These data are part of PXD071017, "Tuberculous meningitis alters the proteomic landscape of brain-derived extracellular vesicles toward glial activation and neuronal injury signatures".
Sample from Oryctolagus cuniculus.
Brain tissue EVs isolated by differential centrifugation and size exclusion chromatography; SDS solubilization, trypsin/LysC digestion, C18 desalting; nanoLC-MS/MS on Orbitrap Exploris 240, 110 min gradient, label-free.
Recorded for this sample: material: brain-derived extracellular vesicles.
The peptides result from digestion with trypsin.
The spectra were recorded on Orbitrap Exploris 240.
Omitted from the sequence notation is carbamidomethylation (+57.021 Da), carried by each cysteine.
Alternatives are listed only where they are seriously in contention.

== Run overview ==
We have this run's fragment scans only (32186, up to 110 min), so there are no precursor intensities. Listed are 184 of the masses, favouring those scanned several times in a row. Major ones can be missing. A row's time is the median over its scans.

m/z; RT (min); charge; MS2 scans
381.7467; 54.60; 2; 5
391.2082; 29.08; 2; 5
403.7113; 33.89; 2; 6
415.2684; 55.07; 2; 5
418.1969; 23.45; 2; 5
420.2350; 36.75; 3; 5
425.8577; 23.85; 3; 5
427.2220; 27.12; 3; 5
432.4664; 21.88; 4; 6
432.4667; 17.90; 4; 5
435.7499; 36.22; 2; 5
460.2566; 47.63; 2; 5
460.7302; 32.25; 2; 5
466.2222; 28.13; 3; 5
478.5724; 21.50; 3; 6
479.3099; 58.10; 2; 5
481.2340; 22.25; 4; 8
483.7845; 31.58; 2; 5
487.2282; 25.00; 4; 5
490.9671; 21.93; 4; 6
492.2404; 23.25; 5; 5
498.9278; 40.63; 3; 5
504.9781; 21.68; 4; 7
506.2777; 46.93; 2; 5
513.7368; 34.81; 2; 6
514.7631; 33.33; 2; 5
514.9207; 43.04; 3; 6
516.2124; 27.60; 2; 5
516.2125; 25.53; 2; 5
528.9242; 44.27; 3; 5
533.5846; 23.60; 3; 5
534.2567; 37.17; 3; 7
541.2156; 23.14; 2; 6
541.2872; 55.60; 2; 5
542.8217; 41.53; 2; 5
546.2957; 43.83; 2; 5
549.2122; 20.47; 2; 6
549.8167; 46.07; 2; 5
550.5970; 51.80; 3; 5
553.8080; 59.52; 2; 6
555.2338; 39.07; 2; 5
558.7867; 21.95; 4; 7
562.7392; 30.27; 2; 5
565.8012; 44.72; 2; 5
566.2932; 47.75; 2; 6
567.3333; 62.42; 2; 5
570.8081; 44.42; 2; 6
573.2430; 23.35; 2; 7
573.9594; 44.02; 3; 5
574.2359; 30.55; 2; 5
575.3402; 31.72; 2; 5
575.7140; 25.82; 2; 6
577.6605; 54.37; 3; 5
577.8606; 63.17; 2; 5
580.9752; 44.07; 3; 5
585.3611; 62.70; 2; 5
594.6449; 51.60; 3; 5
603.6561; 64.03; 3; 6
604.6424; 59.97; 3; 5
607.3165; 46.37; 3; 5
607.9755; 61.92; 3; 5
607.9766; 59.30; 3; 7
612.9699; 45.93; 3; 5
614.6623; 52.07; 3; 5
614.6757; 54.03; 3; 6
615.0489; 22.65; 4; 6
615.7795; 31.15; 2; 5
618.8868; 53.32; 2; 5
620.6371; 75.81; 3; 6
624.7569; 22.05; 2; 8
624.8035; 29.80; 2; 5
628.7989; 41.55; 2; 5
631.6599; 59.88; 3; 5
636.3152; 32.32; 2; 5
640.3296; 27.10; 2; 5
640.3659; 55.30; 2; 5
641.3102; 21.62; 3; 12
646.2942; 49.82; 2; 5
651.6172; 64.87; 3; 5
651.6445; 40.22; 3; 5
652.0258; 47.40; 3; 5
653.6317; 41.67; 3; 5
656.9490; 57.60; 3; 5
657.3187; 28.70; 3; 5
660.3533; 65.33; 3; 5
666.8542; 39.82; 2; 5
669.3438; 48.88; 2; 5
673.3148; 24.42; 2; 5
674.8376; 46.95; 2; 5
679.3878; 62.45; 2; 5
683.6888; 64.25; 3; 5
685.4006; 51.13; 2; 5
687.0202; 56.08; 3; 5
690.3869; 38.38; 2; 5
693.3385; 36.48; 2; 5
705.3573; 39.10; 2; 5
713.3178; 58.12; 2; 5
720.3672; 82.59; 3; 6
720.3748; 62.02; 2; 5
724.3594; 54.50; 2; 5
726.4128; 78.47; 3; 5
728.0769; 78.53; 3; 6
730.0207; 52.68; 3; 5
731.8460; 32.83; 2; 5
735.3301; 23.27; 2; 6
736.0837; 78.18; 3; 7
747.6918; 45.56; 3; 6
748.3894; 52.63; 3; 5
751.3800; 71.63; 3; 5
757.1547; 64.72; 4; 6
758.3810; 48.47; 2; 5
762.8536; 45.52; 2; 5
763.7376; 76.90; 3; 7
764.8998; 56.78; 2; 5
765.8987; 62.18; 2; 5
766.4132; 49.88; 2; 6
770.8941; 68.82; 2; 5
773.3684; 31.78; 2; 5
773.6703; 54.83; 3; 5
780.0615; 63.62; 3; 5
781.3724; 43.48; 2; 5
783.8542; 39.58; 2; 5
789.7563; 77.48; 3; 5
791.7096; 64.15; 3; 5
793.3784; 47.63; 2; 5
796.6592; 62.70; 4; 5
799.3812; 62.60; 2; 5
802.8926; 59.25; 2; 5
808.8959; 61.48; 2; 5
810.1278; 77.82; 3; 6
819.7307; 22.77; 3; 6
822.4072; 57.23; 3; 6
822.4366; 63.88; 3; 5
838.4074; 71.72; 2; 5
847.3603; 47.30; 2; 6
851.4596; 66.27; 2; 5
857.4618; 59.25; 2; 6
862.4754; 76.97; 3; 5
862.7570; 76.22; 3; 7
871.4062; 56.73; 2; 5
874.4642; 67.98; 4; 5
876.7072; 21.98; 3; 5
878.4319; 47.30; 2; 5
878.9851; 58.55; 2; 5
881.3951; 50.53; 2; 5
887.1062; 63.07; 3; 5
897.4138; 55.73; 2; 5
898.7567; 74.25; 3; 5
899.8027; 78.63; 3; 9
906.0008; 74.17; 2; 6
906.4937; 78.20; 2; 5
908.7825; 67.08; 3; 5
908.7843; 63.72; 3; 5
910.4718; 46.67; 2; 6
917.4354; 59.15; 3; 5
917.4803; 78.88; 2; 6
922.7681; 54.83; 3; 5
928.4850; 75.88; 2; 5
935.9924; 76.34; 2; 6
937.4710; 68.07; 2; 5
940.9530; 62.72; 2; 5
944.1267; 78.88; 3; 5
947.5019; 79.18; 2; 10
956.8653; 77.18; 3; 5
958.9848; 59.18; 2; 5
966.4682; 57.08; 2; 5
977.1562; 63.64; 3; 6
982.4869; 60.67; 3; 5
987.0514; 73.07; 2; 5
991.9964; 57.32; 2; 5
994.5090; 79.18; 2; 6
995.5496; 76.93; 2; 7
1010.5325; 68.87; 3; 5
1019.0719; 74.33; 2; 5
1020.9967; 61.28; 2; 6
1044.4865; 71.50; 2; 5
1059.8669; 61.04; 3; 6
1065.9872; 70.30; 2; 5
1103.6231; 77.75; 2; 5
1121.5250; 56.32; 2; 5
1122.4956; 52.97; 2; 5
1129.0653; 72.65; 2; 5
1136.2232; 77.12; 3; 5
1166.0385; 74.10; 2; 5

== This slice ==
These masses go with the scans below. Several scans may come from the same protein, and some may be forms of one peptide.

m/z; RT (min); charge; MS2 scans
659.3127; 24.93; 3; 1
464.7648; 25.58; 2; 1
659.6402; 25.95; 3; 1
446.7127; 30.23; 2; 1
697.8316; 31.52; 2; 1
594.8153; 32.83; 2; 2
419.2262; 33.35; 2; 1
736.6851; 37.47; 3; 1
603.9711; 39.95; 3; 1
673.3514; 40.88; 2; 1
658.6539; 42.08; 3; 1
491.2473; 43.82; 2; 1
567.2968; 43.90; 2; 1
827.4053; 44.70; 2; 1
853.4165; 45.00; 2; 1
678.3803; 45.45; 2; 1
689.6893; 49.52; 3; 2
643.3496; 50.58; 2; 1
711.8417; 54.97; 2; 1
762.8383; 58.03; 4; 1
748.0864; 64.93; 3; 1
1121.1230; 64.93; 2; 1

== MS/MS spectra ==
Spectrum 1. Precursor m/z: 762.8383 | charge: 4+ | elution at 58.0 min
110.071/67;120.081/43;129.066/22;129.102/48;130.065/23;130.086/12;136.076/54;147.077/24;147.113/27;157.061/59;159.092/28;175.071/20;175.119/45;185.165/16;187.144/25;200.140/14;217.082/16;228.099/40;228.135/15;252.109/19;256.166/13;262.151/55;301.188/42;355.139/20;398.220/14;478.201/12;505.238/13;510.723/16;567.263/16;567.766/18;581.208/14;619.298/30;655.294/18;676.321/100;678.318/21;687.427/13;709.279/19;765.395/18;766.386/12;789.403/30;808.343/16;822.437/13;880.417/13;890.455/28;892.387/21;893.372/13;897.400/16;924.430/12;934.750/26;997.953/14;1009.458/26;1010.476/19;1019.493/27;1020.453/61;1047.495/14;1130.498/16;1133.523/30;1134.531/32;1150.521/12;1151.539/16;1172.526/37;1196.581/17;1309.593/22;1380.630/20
Fragment matches: 110.071 [Imm-H], 157.061 [b2-H2O+], 262.151 [y2+], 136.076 [Imm-Y], 175.119 [y1+], 120.081 [Imm-F], 228.099 [b3-H2O+], 1172.526 [y9+], 1009.458 [y8+], 934.750 [y23+++], 147.077 [a2+], 1309.593 [y10+], 1380.630 [y11+], 175.071 [b2+], 765.395 [y6+], 655.294 [y10++], 997.953 [y16++], 1047.495 [y17++], 880.417 [y7+], 505.238 [y4+]
Putative peptide: SSAPGECHQVMQNLQAHYEDFLQDSR with an M+1 precursor (80%) or SSAPGECHQ[Deamidated]VMQNLQAHYEDFLQDSR (5%) or other (15%)
The 1 Da shift has two readings: isotope or deamidation.
From: Actin cross-linking family 7 (MACF1, A0A5F9DUI0)

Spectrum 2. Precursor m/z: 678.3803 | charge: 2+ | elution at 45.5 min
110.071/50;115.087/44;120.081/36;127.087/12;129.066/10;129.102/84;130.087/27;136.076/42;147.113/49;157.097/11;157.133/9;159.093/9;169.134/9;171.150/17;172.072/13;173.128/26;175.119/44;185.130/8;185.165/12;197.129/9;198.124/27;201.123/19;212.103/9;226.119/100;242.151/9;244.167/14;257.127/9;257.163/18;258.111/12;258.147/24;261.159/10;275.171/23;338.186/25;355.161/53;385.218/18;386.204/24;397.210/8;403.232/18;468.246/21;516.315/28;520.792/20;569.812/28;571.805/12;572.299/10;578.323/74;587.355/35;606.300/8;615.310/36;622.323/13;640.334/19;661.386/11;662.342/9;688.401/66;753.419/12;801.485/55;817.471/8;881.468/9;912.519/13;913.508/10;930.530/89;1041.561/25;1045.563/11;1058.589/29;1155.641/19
Fragment matches: 226.119 [PQ internal], 930.530 [y8+], 129.102 [y1-H2O+], 578.323 [y10++], 688.401 [y6+], 801.485 [y7+], 355.161 [PQE internal], 147.113 [y1+], 587.355 [y5+], 1058.589 [y9+], 516.315 [y4+], 569.812 [y10-NH3++], 130.087 [y1-NH3+], 198.124 [PQ-CO internal], 173.128 [a2+], 1041.561 [y9-NH3+], 386.204 [y3-NH3+], 258.147 [y2-NH3+], 275.171 [y2+], 468.246 [PQEL internal], 520.792 [y9-H2O++], 201.123 [b2+], 1155.641 [y10+], 640.334 [PQELTA internal], 403.232 [y3+], 385.218 [y3-H2O+], 257.163 [y2-H2O+], 912.519 [y8-H2O+], 258.111 [QE internal], 913.508 [y8-NH3+], 242.151 [LQ internal], 157.133 [AL-CO internal], 257.127 [QQ internal], 185.130 [AL internal]
Putative peptide: LSPQELTALQQK (99%)
From: Actin cross-linking family 7 (MACF1, A0A5F9DUI0)

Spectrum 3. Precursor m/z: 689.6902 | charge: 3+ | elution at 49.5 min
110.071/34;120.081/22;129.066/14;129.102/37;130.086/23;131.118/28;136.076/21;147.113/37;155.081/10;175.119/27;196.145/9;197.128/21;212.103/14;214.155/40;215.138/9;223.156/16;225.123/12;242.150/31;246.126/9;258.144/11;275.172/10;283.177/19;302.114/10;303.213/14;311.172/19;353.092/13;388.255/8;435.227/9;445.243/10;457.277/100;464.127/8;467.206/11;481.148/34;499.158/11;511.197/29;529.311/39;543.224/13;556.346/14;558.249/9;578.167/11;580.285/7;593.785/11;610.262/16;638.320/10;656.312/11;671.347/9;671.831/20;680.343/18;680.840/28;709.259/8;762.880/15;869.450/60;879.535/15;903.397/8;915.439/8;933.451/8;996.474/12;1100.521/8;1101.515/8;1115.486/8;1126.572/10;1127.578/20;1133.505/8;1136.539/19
Fragment matches: 869.450 [y8+], 214.155 [a2+], 529.311 [y4+], 242.150 [b2+], 175.119 [y1+], 762.880 [y14++], 303.213 [y2+], 543.224 [PGMEQ internal], 225.123 [b2-NH3+], 656.312 [PGMEQL internal], 435.227 [y8++]
Putative peptide: LQTSLPGMEQLPGADPEKR (90%)
From: Actin cross-linking family 7 (MACF1, A0A5F9DUI0)

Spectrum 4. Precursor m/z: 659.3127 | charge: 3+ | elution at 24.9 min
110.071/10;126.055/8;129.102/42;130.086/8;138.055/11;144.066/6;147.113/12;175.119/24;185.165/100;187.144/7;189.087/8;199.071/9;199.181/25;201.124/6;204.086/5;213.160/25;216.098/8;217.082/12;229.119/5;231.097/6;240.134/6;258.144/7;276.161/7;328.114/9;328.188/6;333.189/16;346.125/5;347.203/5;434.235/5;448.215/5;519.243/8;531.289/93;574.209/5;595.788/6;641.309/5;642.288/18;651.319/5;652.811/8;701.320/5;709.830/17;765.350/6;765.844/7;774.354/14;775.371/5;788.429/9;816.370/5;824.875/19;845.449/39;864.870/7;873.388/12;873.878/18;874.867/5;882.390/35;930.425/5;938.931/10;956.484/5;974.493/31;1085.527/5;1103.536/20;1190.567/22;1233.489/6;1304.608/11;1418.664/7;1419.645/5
Fragment matches: 185.165 [a2+], 531.289 [y5+], 845.449 [y8+], 882.390 [y16++], 974.493 [y9+], 213.160 [b2+], 175.119 [y1+], 1190.567 [y11+], 1103.536 [y10+], 824.875 [y15++], 873.878 [y16-NH3++], 709.830 [y13++], 774.354 [y14++], 873.388 [b8+], 217.082 [DT internal], 1304.608 [y12+], 938.931 [y17++], 199.071 [DT-H2O internal], 328.114 [DTE-H2O internal], 788.429 [y7+], 189.087 [DT-CO internal], 652.811 [y12++], 1418.664 [y13+], 258.144 [KE internal], 765.844 [y14-NH3++], 328.188 [b3+], 240.134 [KE-H2O internal], 765.350 [y14-H2O++], 231.097 [TE internal], 201.124 [LD-CO internal], 595.788 [y11++], 701.320 [y13-NH3++], 229.119 [LD internal], 816.370 [y15-NH3++], 434.235 [y4+], 347.203 [y3+], 1085.527 [y10-H2O+], 346.125 [DTE internal], 956.484 [y9-H2O+], 930.425 [y17-NH3++]
Putative peptide: VLDTENNSEEGKEPSATR (99%)
From: Actin cross-linking family 7 (MACF1, A0A5F9DUI0)

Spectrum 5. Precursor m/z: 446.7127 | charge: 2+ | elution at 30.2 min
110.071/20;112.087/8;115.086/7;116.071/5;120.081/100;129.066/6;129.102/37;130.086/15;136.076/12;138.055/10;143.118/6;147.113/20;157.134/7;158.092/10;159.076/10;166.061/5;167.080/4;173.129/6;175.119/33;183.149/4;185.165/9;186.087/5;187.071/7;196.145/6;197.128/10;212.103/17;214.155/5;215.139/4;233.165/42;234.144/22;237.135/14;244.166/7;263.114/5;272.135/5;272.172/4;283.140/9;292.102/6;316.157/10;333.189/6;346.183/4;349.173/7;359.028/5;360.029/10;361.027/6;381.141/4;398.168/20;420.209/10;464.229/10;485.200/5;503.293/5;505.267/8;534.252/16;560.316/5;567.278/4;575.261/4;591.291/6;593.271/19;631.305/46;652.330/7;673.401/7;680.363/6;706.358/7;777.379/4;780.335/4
Fragment matches: 175.119 [y1+], 593.271 [y5+], 159.076 [a2+], 464.229 [y4+], 158.092 [y1-NH3+], 316.157 [y3-NH3+], 112.087 [Imm-R-NH3], 706.358 [y6+], 187.071 [b2+], 333.189 [y3+], 575.261 [y5-H2O+]
Putative peptide: DAIEMASR (99%)
From: Actin cross-linking family 7 (MACF1, A0A5F9DUI0)
Apparently also in the isolation window: LFPNADSK, charge 2, m/z 446.23; its peaks: 147.113 [y1+], 234.144 [y2+], 349.173 [y3+], 420.209 [y4+], 534.252 [y5+], 631.305 [y6+]

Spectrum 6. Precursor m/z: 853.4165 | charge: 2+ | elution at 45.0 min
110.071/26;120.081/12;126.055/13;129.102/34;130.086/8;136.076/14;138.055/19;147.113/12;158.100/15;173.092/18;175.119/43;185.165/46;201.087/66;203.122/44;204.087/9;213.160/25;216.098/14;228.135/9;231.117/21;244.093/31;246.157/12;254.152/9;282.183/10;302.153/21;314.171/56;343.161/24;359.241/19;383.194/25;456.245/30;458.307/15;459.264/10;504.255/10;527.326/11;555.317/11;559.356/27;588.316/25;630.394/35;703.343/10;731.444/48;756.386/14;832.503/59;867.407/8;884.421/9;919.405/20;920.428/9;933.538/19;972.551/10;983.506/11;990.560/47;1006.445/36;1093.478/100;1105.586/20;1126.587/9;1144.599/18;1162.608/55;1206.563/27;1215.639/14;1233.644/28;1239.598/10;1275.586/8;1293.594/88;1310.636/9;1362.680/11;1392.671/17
Fragment matches: 1093.478 [y10+], 1293.594 [y12+], 201.087 [b2+], 314.171 [b3+], 175.119 [y1+], 1006.445 [y9+], 1206.563 [y11+], 588.316 [y5+], 919.405 [y8+], 173.092 [a2+], 1392.671 [y13+], 459.264 [y4+], 703.343 [y6+], 1275.586 [y12-H2O+]
Putative peptide: AELVSISSSEDEGNLR (99%)
From: Actin cross-linking family 7 (MACF1, A0A5F9DUI0)

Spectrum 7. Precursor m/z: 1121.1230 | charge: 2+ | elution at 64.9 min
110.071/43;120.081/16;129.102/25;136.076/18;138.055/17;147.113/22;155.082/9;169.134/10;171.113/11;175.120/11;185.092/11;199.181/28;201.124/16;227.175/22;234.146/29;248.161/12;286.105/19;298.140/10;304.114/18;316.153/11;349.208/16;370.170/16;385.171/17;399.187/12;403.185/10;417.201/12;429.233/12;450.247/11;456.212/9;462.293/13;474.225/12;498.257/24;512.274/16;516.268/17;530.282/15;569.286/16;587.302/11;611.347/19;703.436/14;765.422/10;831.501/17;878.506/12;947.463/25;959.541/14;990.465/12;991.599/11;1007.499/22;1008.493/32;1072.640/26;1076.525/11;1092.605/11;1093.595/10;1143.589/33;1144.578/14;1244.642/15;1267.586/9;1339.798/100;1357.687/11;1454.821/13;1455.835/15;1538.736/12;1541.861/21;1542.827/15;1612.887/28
Fragment matches: 1339.798 [y12+], 199.181 [a2+], 1612.887 [y15+], 1072.640 [y9+], 129.102 [y1-H2O+], 227.175 [b2+], 147.113 [y1+], 1541.861 [y14+], 286.105 [SDT-H2O internal], 611.347 [b6-H2O+], 304.114 [SDT internal], 831.501 [y7+], 349.208 [y3+], 512.274 [b5-H2O+], 1455.835 [y13+ M+1], 530.282 [b5+], 959.541 [y8+], 703.436 [y6+], 1454.821 [y13+], 462.293 [y4+], 248.161 [y2+], 429.233 [b4+], 417.201 [LSDT internal], 316.153 [LSD internal], 298.140 [LSD-H2O internal], 403.185 [SDTV internal]
Putative peptide: LLSDTVASDPGILQQQLLTTK (99%)
From: Actin cross-linking family 7 (MACF1, A0A5F9DUI0)

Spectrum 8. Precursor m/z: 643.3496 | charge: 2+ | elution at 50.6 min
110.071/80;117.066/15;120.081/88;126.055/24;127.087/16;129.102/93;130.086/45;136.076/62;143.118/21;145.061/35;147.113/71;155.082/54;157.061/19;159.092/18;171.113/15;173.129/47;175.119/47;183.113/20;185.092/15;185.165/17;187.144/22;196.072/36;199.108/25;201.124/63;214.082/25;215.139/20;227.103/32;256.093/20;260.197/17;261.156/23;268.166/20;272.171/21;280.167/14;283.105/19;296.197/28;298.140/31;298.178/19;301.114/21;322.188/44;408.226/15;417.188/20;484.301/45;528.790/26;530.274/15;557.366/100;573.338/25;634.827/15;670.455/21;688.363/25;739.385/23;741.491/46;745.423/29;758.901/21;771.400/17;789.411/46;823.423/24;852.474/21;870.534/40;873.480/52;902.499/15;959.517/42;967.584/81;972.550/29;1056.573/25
Fragment matches: 557.366 [y5+], 129.102 [y1-H2O+], 967.584 [y9+], 147.113 [y1+], 741.491 [y7+], 130.086 [y1-NH3+], 870.534 [y8+], 145.061 [b2+], 298.140 [PEA internal], 214.082 [b3-H2O+], 301.114 [b4-H2O+], 670.455 [y6+], 298.178 [LPS internal], 260.197 [y2+], 117.066 [a2+], 280.167 [LPS-H2O internal]
Putative peptide: GSSSPEALPSLLK (90%)
From: Actin cross-linking family 7 (MACF1, A0A5F9DUI0)
Apparently also in the isolation window: DIPGLTDTTVPR, charge 2, m/z 642.84; its peaks: 175.119 [y1+], 272.171 [y2+], 573.338 [y5+], 688.363 [y6+], 789.411 [y7+], 902.499 [y8+], 959.517 [y9+], 1056.573 [y10+]

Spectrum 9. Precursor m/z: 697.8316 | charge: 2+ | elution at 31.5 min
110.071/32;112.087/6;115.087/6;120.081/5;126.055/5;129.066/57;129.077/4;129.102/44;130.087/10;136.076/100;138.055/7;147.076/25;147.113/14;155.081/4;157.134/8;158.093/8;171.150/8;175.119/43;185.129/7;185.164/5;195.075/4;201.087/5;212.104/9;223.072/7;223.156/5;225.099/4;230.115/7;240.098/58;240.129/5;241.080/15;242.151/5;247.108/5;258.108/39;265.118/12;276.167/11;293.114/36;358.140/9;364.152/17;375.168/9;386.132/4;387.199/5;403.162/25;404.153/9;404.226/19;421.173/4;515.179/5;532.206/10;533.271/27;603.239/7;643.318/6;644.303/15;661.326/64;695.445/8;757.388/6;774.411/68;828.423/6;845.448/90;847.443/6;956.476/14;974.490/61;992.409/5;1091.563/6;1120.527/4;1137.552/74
Fragment matches: 136.076 [Imm-Y], 845.448 [y7+], 1137.552 [y9+], 774.411 [y6+], 661.326 [y5+], 974.490 [y8+], 240.098 [b2-H2O+], 175.119 [y1+], 258.108 [b2+], 293.114 [YE internal], 533.271 [y4+], 403.162 [b3-H2O+], 404.226 [y3+], 364.152 [YEA internal], 644.303 [y5-NH3+], 241.080 [b2-NH3+], 956.476 [y8-H2O+], 265.118 [YE-CO internal], 276.167 [y2+], 532.206 [b4-H2O+], 157.134 [AL-CO internal], 158.093 [y1-NH3+], 230.115 [a2+], 185.129 [AL internal], 603.239 [b5-H2O+], 757.388 [y6-NH3+], 643.318 [y5-H2O+], 828.423 [y7-NH3+], 112.087 [Imm-R-NH3], 242.151 [LQ internal], 201.087 [EA internal], 387.199 [y3-NH3+], 421.173 [b3+], 1120.527 [y9-NH3+]
Putative peptide: EQYEALQEQTR (99%)
From: Actin cross-linking family 7 (MACF1, A0A5F9DUI0)

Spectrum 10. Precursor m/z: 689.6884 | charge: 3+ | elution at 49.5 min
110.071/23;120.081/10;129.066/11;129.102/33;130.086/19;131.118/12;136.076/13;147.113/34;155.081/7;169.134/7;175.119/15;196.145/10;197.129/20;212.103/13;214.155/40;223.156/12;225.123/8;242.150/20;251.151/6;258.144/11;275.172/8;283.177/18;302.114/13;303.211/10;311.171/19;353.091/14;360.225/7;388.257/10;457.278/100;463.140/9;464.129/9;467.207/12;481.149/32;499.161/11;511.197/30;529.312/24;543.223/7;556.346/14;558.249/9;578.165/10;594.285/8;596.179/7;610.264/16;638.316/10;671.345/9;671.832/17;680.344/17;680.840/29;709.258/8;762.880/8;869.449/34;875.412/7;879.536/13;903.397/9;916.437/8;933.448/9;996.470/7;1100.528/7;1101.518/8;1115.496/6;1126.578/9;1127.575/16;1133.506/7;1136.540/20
Same precursor as scan 3 and at about the same time. The peaks in common include scan 3's b2+, y1+, y4+, y8+ and y14++.
Fragment matches: 214.155 [a2+], 869.449 [y8+], 529.312 [y4+], 242.150 [b2+], 175.119 [y1+], 225.123 [b2-NH3+], 762.880 [y14++]
Putative peptide: LQTSLPGMEQLPGADPEKR (90%)
From: Actin cross-linking family 7 (MACF1, A0A5F9DUI0)

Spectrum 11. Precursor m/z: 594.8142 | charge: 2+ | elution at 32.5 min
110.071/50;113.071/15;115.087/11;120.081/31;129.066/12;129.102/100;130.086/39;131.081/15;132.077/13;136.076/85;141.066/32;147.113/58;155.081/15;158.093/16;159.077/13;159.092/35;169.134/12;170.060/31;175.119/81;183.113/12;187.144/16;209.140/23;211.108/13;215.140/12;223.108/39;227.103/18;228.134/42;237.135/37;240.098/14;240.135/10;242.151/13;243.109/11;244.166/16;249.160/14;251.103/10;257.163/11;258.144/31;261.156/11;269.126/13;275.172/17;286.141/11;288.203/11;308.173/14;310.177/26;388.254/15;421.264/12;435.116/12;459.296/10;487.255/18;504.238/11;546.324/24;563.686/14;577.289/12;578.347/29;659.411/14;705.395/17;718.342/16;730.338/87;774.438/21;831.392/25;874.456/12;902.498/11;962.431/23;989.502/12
Fragment matches: 129.102 [y1-H2O+], 730.338 [b7+], 147.113 [y1+], 130.086 [y1-NH3+], 141.066 [b2-H2O+], 258.144 [y2-NH3+], 546.324 [y5+], 774.438 [y7+], 275.172 [y2+], 388.254 [y3+], 131.081 [a2+], 659.411 [y6+], 159.077 [b2+], 269.126 [b3-H2O+], 257.163 [y2-H2O+], 902.498 [y8+], 459.296 [y4+]
Putative peptide: GTQQDLSALQK (99%)
From: Actin cross-linking family 7 (MACF1, A0A5F9DUI0)

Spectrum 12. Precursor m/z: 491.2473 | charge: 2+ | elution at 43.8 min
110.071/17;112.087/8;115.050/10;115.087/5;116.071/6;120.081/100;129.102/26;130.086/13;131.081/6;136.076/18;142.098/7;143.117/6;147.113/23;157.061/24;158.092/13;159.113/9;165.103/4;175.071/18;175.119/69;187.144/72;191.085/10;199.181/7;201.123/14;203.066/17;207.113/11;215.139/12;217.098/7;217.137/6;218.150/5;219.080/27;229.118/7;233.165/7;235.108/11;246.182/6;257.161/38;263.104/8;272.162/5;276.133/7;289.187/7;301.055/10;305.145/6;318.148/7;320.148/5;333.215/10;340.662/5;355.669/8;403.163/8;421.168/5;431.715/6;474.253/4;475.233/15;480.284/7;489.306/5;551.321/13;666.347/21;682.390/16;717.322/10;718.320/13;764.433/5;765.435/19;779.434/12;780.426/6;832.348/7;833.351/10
Fragment matches: 120.081 [Imm-F], 129.102 [y1-H2O+], 147.113 [y1+], 666.347 [y6+], 175.071 [a2+], 203.066 [b2+], 551.321 [y5+], 130.086 [y1-NH3+], 779.434 [y7+], 333.215 [y3+], 480.284 [y4+], 246.182 [y2+]
Putative peptide: SDLDAFSVK (99%)
From: Actin cross-linking family 7 (MACF1, A0A5F9DUI0)

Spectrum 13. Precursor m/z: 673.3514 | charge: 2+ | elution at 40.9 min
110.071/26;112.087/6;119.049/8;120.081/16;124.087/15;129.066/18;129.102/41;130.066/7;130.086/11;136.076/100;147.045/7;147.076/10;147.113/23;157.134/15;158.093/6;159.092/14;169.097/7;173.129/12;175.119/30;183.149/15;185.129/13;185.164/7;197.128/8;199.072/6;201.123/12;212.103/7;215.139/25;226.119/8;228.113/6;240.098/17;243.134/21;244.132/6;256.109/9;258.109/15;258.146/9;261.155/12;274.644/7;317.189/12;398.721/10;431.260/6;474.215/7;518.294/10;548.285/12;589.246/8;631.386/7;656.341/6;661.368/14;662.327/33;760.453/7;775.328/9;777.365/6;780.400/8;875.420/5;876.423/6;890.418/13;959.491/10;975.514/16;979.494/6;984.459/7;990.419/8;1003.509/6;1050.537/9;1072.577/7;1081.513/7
Fragment matches: 129.102 [y1-H2O+], 147.113 [y1+], 240.098 [b2-H2O+], 975.514 [y9+], 258.109 [b2+], 261.155 [y2+], 130.086 [y1-NH3+], 518.294 [y5+], 631.386 [y6+], 244.132 [y2-NH3+], 431.260 [y4+]
Putative peptide: EQISEQLSGLNK (90%)
From: Actin cross-linking family 7 (MACF1, A0A5F9DUI0)

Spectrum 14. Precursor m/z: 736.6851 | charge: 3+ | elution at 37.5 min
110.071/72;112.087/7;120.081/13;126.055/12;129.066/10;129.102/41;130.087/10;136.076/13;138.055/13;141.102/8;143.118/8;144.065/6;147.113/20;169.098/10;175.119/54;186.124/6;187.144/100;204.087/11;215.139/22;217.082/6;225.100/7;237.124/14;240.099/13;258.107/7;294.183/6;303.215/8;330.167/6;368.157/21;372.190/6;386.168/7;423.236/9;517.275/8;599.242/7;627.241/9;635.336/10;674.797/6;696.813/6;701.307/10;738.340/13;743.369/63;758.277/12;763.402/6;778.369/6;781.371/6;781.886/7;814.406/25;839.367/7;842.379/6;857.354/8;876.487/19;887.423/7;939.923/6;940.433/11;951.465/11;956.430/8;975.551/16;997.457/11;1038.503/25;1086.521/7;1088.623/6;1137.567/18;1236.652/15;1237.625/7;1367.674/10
Fragment matches: 187.144 [a2+], 110.071 [Imm-H], 743.369 [y6+], 175.119 [y1+], 814.406 [y7+], 1038.503 [y9+], 215.139 [b2+], 1137.567 [y10+], 997.457 [y18++], 951.465 [y8+], 169.098 [AP internal], 1367.674 [y12+], 423.236 [VVSH internal], 141.102 [AP-CO internal], 517.275 [y4+], 112.087 [Imm-R-NH3], 225.100 [SH internal], 330.167 [b3+], 217.082 [DT internal], 372.190 [y6++]
Putative peptide: TLDTTDGHMVVSHAPENLDR (99%)
From: Actin cross-linking family 7 (MACF1, A0A5F9DUI0)

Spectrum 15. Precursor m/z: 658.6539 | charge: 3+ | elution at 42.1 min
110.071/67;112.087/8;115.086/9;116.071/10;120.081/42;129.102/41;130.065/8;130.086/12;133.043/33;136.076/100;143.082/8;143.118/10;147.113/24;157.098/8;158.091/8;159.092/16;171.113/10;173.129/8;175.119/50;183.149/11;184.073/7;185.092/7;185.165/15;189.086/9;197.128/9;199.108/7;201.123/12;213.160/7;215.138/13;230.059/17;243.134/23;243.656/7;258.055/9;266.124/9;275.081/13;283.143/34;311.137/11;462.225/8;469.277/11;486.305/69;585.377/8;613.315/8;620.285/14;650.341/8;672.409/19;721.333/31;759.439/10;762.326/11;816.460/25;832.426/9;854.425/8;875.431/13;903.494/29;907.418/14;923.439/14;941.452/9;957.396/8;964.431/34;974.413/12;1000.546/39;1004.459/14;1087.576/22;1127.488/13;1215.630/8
Fragment matches: 486.305 [y4+], 110.071 [Imm-H], 175.119 [y1+], 120.081 [Imm-F], 1000.546 [y10+], 133.043 [a1+], 903.494 [y9+], 816.460 [y8+], 1087.576 [y11+], 672.409 [y6+], 215.138 [TL internal], 275.081 [b2+], 974.413 [b8+], 469.277 [y4-NH3+], 759.439 [y7+], 171.113 [PT-CO internal], 197.128 [VP internal], 258.055 [b2-NH3+], 266.124 [HQ internal], 585.377 [y5+], 957.396 [b8-NH3+], 158.091 [y1-NH3+], 112.087 [Imm-R-NH3], 157.098 [SP-CO internal], 1215.630 [y12+], 199.108 [PT internal], 243.656 [y4++], 185.092 [SP internal]
Putative peptide: CNSFLHQSPSGSSVPTLR (99%)
From: Actin cross-linking family 7 (MACF1, A0A5F9DUI0)

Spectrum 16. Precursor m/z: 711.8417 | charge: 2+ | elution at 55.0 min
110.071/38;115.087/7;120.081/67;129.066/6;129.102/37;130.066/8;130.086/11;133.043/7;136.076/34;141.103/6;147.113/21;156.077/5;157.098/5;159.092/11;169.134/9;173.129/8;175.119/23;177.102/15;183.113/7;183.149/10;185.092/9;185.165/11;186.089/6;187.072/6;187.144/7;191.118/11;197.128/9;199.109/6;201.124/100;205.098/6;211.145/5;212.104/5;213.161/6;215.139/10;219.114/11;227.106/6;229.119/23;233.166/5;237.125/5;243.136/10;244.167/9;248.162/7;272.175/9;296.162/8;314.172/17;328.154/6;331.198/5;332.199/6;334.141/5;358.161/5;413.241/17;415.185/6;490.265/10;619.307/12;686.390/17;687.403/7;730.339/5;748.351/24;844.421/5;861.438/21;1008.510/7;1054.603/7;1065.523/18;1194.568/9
Fragment matches: 201.124 [a2+], 120.081 [Imm-F], 129.102 [y1-H2O+], 748.351 [y6+], 229.119 [b2+], 147.113 [y1+], 861.438 [y7+], 1065.523 [y9+], 177.102 [GF-CO internal], 619.307 [y5+], 130.086 [y1-NH3+], 490.265 [y4+], 243.136 [IE internal], 215.139 [IE-CO internal], 1194.568 [y10+], 1008.510 [y8+], 248.162 [y2+], 205.098 [GF internal], 415.185 [b4+], 187.072 [EG internal], 334.141 [EGF internal], 358.161 [b3+], 730.339 [y6-H2O+]
Putative peptide: DIEGFLEENQTK (99%)
From: Actin cross-linking family 7 (MACF1, A0A5F9DUI0)

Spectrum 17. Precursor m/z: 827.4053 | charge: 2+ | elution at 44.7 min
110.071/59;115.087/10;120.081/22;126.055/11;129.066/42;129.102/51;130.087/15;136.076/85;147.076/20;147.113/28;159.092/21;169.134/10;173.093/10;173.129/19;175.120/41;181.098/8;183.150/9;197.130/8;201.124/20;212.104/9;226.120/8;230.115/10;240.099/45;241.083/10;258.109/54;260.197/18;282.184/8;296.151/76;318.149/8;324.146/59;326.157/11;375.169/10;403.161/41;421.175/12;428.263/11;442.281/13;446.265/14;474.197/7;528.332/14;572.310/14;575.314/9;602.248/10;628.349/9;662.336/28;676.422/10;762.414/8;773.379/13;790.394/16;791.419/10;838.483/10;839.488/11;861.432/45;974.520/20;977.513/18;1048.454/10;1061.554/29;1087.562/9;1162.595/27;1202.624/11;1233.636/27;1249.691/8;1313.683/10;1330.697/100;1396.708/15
Fragment matches: 136.076 [Imm-Y], 258.109 [b2+], 129.102 [y1-H2O+], 240.099 [b2-H2O+], 861.432 [y8+], 403.161 [b3-H2O+], 1061.554 [y10+], 147.113 [y1+], 662.336 [y6+], 1162.595 [y11+], 1233.636 [y12+], 201.124 [SL internal], 974.520 [y9+], 173.129 [SL-CO internal], 260.197 [y2+], 790.394 [y7+], 130.087 [y1-NH3+], 1396.708 [y13+], 446.265 [y4+], 773.379 [y7-NH3+], 421.175 [b3+], 241.083 [b2-NH3+], 173.093 [AT internal], 230.115 [a2+], 575.314 [y5+], 474.197 [b4-H2O+]
Putative peptide: EQYATSLAQSEADLK (99%)
From: Actin cross-linking family 7 (MACF1, A0A5F9DUI0)

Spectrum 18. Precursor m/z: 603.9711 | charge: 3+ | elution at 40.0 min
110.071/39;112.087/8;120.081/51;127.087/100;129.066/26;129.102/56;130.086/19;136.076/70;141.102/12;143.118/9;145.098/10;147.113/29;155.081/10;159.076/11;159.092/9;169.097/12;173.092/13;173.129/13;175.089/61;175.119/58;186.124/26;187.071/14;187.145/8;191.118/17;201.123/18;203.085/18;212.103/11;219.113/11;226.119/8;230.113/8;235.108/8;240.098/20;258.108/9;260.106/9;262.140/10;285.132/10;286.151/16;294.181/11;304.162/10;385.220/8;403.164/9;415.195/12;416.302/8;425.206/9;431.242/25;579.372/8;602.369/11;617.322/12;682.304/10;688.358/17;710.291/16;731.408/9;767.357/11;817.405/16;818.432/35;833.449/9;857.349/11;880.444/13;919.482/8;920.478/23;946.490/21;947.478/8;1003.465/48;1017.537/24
Compared with scan 17, this peptide measures about 156.10 Da heavier. Recurring here: that scan's b2+. Moved by the same mass: that scan's y2+ to 416.302 (y3+ here), y4+ to 602.369 (y5+ here), y5+ to 731.408 (y6+ here), y6+ to 818.432 (y7+ here), y7+ to 946.490 (y8+ here).
Fragment matches: 136.076 [Imm-Y], 175.119 [y1+], 818.432 [y7+], 1017.537 [y9+], 946.490 [y8+], 240.098 [b2-H2O+], 602.369 [y5+], 403.164 [b3-H2O+], 731.408 [y6+], 258.108 [b2+], 230.113 [a2+], 112.087 [Imm-R-NH3], 416.302 [y3+]
Putative peptide: EQYATSLAQSEADLKR (99%)
From: Actin cross-linking family 7 (MACF1, A0A5F9DUI0)
Apparently also in the isolation window: AMGEEAWHFK, charge 2, m/z 603.27; its peaks: 147.113 [y1+], 203.085 [b2+], 260.106 [b3+], 294.181 [y2+], 431.242 [y3+], 617.322 [y4+], 688.358 [y5+], 817.405 [y6+], 1003.465 [y8+]

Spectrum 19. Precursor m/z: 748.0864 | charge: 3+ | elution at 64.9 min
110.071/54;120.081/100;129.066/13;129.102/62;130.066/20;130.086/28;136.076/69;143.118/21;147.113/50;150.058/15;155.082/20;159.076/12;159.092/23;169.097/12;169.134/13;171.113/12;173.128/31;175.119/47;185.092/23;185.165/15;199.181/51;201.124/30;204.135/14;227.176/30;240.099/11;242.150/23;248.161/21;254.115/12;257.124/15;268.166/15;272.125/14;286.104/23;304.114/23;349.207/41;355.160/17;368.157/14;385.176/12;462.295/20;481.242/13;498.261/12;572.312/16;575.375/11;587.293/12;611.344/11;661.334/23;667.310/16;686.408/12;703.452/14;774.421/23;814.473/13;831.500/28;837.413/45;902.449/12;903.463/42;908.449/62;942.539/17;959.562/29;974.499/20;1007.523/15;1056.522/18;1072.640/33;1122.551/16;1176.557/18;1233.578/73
Fragment matches: 129.102 [y1-H2O+], 199.181 [a2+], 147.113 [y1+], 349.207 [y3+], 1072.640 [y9+], 227.176 [b2+], 959.562 [y8+], 130.086 [y1-NH3+], 831.500 [y7+], 286.104 [SDT-H2O internal], 304.114 [SDT internal], 248.161 [y2+], 462.295 [y4+], 1056.522 [b11+], 268.166 [PGI internal], 814.473 [y7-NH3+], 686.408 [y6-NH3+], 902.449 [b9+], 611.344 [b6-H2O+], 575.375 [y5+]
Putative peptide: LLSDTVASDPGILQQQLLTTK with an M+1 precursor (99%)
From: Actin cross-linking family 7 (MACF1, A0A5F9DUI0)

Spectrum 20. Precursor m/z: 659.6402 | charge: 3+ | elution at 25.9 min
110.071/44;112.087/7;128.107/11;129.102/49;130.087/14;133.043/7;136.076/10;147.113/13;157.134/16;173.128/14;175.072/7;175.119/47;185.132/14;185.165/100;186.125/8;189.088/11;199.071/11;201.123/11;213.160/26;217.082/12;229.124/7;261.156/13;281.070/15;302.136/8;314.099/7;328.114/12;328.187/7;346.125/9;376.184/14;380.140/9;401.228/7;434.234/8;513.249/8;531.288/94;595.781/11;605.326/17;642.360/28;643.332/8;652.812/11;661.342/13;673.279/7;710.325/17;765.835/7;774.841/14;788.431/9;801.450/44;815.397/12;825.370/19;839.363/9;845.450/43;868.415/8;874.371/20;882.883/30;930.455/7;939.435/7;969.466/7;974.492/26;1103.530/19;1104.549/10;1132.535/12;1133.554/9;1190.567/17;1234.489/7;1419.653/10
Against scan 4, this peptide measures about 0.98 Da heavier. Recurring here: that scan's y5+, y7+, y8+, y9+, y10+, y11+, y11++ and y12++. Shifted by that mass, divided by the ion's charge: that scan's b8+ to 874.371, y13+ to 1419.653, y13++ to 710.325, y14++ to 774.841, y15++ to 825.370.
Fragment matches: 185.165 [a2+], 531.288 [y5+], 175.119 [y1+], 845.450 [y8+], 882.883 [y16++], 974.492 [y9+], 213.160 [b2+], 874.371 [b8+], 825.370 [y15++], 1103.530 [y10+], 1190.567 [y11+], 710.325 [y13++], 774.841 [y14++], 217.082 [DT internal], 328.114 [DTE-H2O internal], 189.088 [DT-CO internal], 652.812 [y12++], 199.071 [DT-H2O internal], 595.781 [y11++], 1419.653 [y13+], 788.431 [y7+], 346.125 [DTE internal], 186.125 [GK internal], 434.234 [y4+], 765.835 [y14-H2O++], 112.087 [Imm-R-NH3], 939.435 [y17++], 328.187 [b3+]
Putative peptide: VLDTEN[Deamidated]NSEEGKEPSATR (90%) or VLDTENN[Deamidated]SEEGKEPSATR (10%)
Localization is not certain.
From: Actin cross-linking family 7 (MACF1, A0A5F9DUI0)

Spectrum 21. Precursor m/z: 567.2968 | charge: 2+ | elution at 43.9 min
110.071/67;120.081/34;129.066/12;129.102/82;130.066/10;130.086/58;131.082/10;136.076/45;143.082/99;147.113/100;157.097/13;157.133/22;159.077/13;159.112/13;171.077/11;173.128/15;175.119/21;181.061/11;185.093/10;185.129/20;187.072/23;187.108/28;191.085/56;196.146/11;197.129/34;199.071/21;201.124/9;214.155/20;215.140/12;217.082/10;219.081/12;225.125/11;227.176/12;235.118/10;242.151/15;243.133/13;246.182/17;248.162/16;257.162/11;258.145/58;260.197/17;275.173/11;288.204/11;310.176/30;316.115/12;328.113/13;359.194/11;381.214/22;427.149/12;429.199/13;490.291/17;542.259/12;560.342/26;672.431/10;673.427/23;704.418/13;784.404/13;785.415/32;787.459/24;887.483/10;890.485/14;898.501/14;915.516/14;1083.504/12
Fragment matches: 147.113 [y1+], 129.102 [y1-H2O+], 130.086 [y1-NH3+], 191.085 [a2+], 787.459 [y7+], 246.182 [y2+], 915.516 [y8+], 429.199 [DAEL internal], 316.115 [DAE internal], 219.081 [b2+], 672.431 [y6+]
Putative peptide: SMQDAELLVK (99%)
From: Actin cross-linking family 7 (MACF1, A0A5F9DUI0)

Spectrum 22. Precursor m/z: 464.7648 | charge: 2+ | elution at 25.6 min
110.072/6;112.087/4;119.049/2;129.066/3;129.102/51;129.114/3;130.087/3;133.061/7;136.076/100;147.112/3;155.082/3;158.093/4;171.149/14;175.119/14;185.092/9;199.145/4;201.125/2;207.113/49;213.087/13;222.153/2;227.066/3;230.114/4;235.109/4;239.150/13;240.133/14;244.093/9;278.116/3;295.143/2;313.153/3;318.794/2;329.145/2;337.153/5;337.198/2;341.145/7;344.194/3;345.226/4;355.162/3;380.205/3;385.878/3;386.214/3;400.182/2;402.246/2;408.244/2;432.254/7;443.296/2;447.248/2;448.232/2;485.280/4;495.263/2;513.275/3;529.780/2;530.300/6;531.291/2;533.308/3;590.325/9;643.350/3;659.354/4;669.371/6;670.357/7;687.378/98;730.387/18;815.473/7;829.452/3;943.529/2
Fragment matches: 730.387 [y6+], 171.149 [a2+], 175.119 [y1+], 530.300 [y4+], 199.145 [b2+], 112.087 [Imm-R-NH3], 659.354 [y5+], 158.093 [y1-NH3+], 829.452 [y7+], 513.275 [y4-NH3+], 129.114 [Imm-R], 402.246 [y3+]
Putative peptide: VVAEQLNR (90%)
From: Actin cross-linking family 7 (MACF1, A0A5F9DUI0)
Apparently also in the isolation window: AYPDQKPGTSGLR, charge 3, m/z 463.91; its peaks: 235.109 [b2+], 345.226 [y3+], 432.254 [y4+], 533.308 [y5+], 590.325 [y6+], 687.378 [y7+], 815.473 [y8+], 943.529 [y9+]

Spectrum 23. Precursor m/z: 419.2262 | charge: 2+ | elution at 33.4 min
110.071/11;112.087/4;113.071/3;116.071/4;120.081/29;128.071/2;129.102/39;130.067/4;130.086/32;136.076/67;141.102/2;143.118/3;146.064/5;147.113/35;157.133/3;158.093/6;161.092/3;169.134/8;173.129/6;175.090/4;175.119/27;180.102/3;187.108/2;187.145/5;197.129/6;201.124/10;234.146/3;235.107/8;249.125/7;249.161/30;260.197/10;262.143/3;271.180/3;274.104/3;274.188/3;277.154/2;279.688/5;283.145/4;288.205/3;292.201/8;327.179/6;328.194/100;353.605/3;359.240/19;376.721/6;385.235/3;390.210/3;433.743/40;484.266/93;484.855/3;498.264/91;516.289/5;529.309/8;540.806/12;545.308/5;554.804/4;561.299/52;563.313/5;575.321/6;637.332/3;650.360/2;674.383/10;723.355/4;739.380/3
Fragment matches: 136.076 [Imm-Y], 561.299 [y5+], 249.161 [a2+], 175.119 [y1+], 359.240 [y3+], 674.383 [y6+], 158.093 [y1-NH3+], 112.087 [Imm-R-NH3], 288.205 [y2+], 274.104 [SDA internal], 271.180 [y2-NH3+], 277.154 [b2+]
Putative peptide: YISDALR (99%)
From: Actin cross-linking family 7 (MACF1, A0A5F9DUI0)

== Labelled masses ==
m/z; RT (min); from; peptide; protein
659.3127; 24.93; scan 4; VLDTENNSEEGKEPSATR; MACF1
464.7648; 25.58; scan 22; VVAEQLNR; MACF1
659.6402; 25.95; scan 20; VLDTEN[Deamidated]NSEEGKEPSATR (site uncertain); MACF1
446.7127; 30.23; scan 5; DAIEMASR; MACF1
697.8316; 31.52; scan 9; EQYEALQEQTR; MACF1
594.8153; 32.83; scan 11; GTQQDLSALQK; MACF1
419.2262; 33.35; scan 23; YISDALR; MACF1
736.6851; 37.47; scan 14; TLDTTDGHMVVSHAPENLDR; MACF1
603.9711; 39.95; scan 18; EQYATSLAQSEADLKR; MACF1
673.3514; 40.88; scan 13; EQISEQLSGLNK; MACF1
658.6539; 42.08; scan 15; CNSFLHQSPSGSSVPTLR; MACF1
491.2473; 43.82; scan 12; SDLDAFSVK; MACF1
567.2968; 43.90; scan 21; SMQDAELLVK; MACF1
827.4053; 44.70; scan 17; EQYATSLAQSEADLK; MACF1
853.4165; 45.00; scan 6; AELVSISSSEDEGNLR; MACF1
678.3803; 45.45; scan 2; LSPQELTALQQK; MACF1
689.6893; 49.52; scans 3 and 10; LQTSLPGMEQLPGADPEKR; MACF1
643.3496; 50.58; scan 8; GSSSPEALPSLLK; MACF1
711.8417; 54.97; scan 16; DIEGFLEENQTK; MACF1
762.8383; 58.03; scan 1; SSAPGECHQVMQNLQAHYEDFLQDSR with an M+1 precursor (uncertain); MACF1
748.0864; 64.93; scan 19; LLSDTVASDPGILQQQLLTTK with an M+1 precursor; MACF1
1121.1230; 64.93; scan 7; LLSDTVASDPGILQQQLLTTK; MACF1

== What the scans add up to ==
- Scans 1, 2, 3, 4, 5, 6, 7, 8, 9, 10, 11, 12, 13, 14, 15, 16, 17, 18, 19, 20, 21, 22 and 23: 20 peptides of Actin cross-linking family 7 (MACF1, A0A5F9DUI0). These scans cover residues 604-619, 960-967, 1012-1037, 1138-1164, 1197-1206, 1258-1265, 1437-1443, 1537-1548, 3666-3676, 3701-3724, 3730-3740, 3791-3829, 3883-3898, 3933-3945, 3971-3988 and 4047-4067 of its 7577 residues.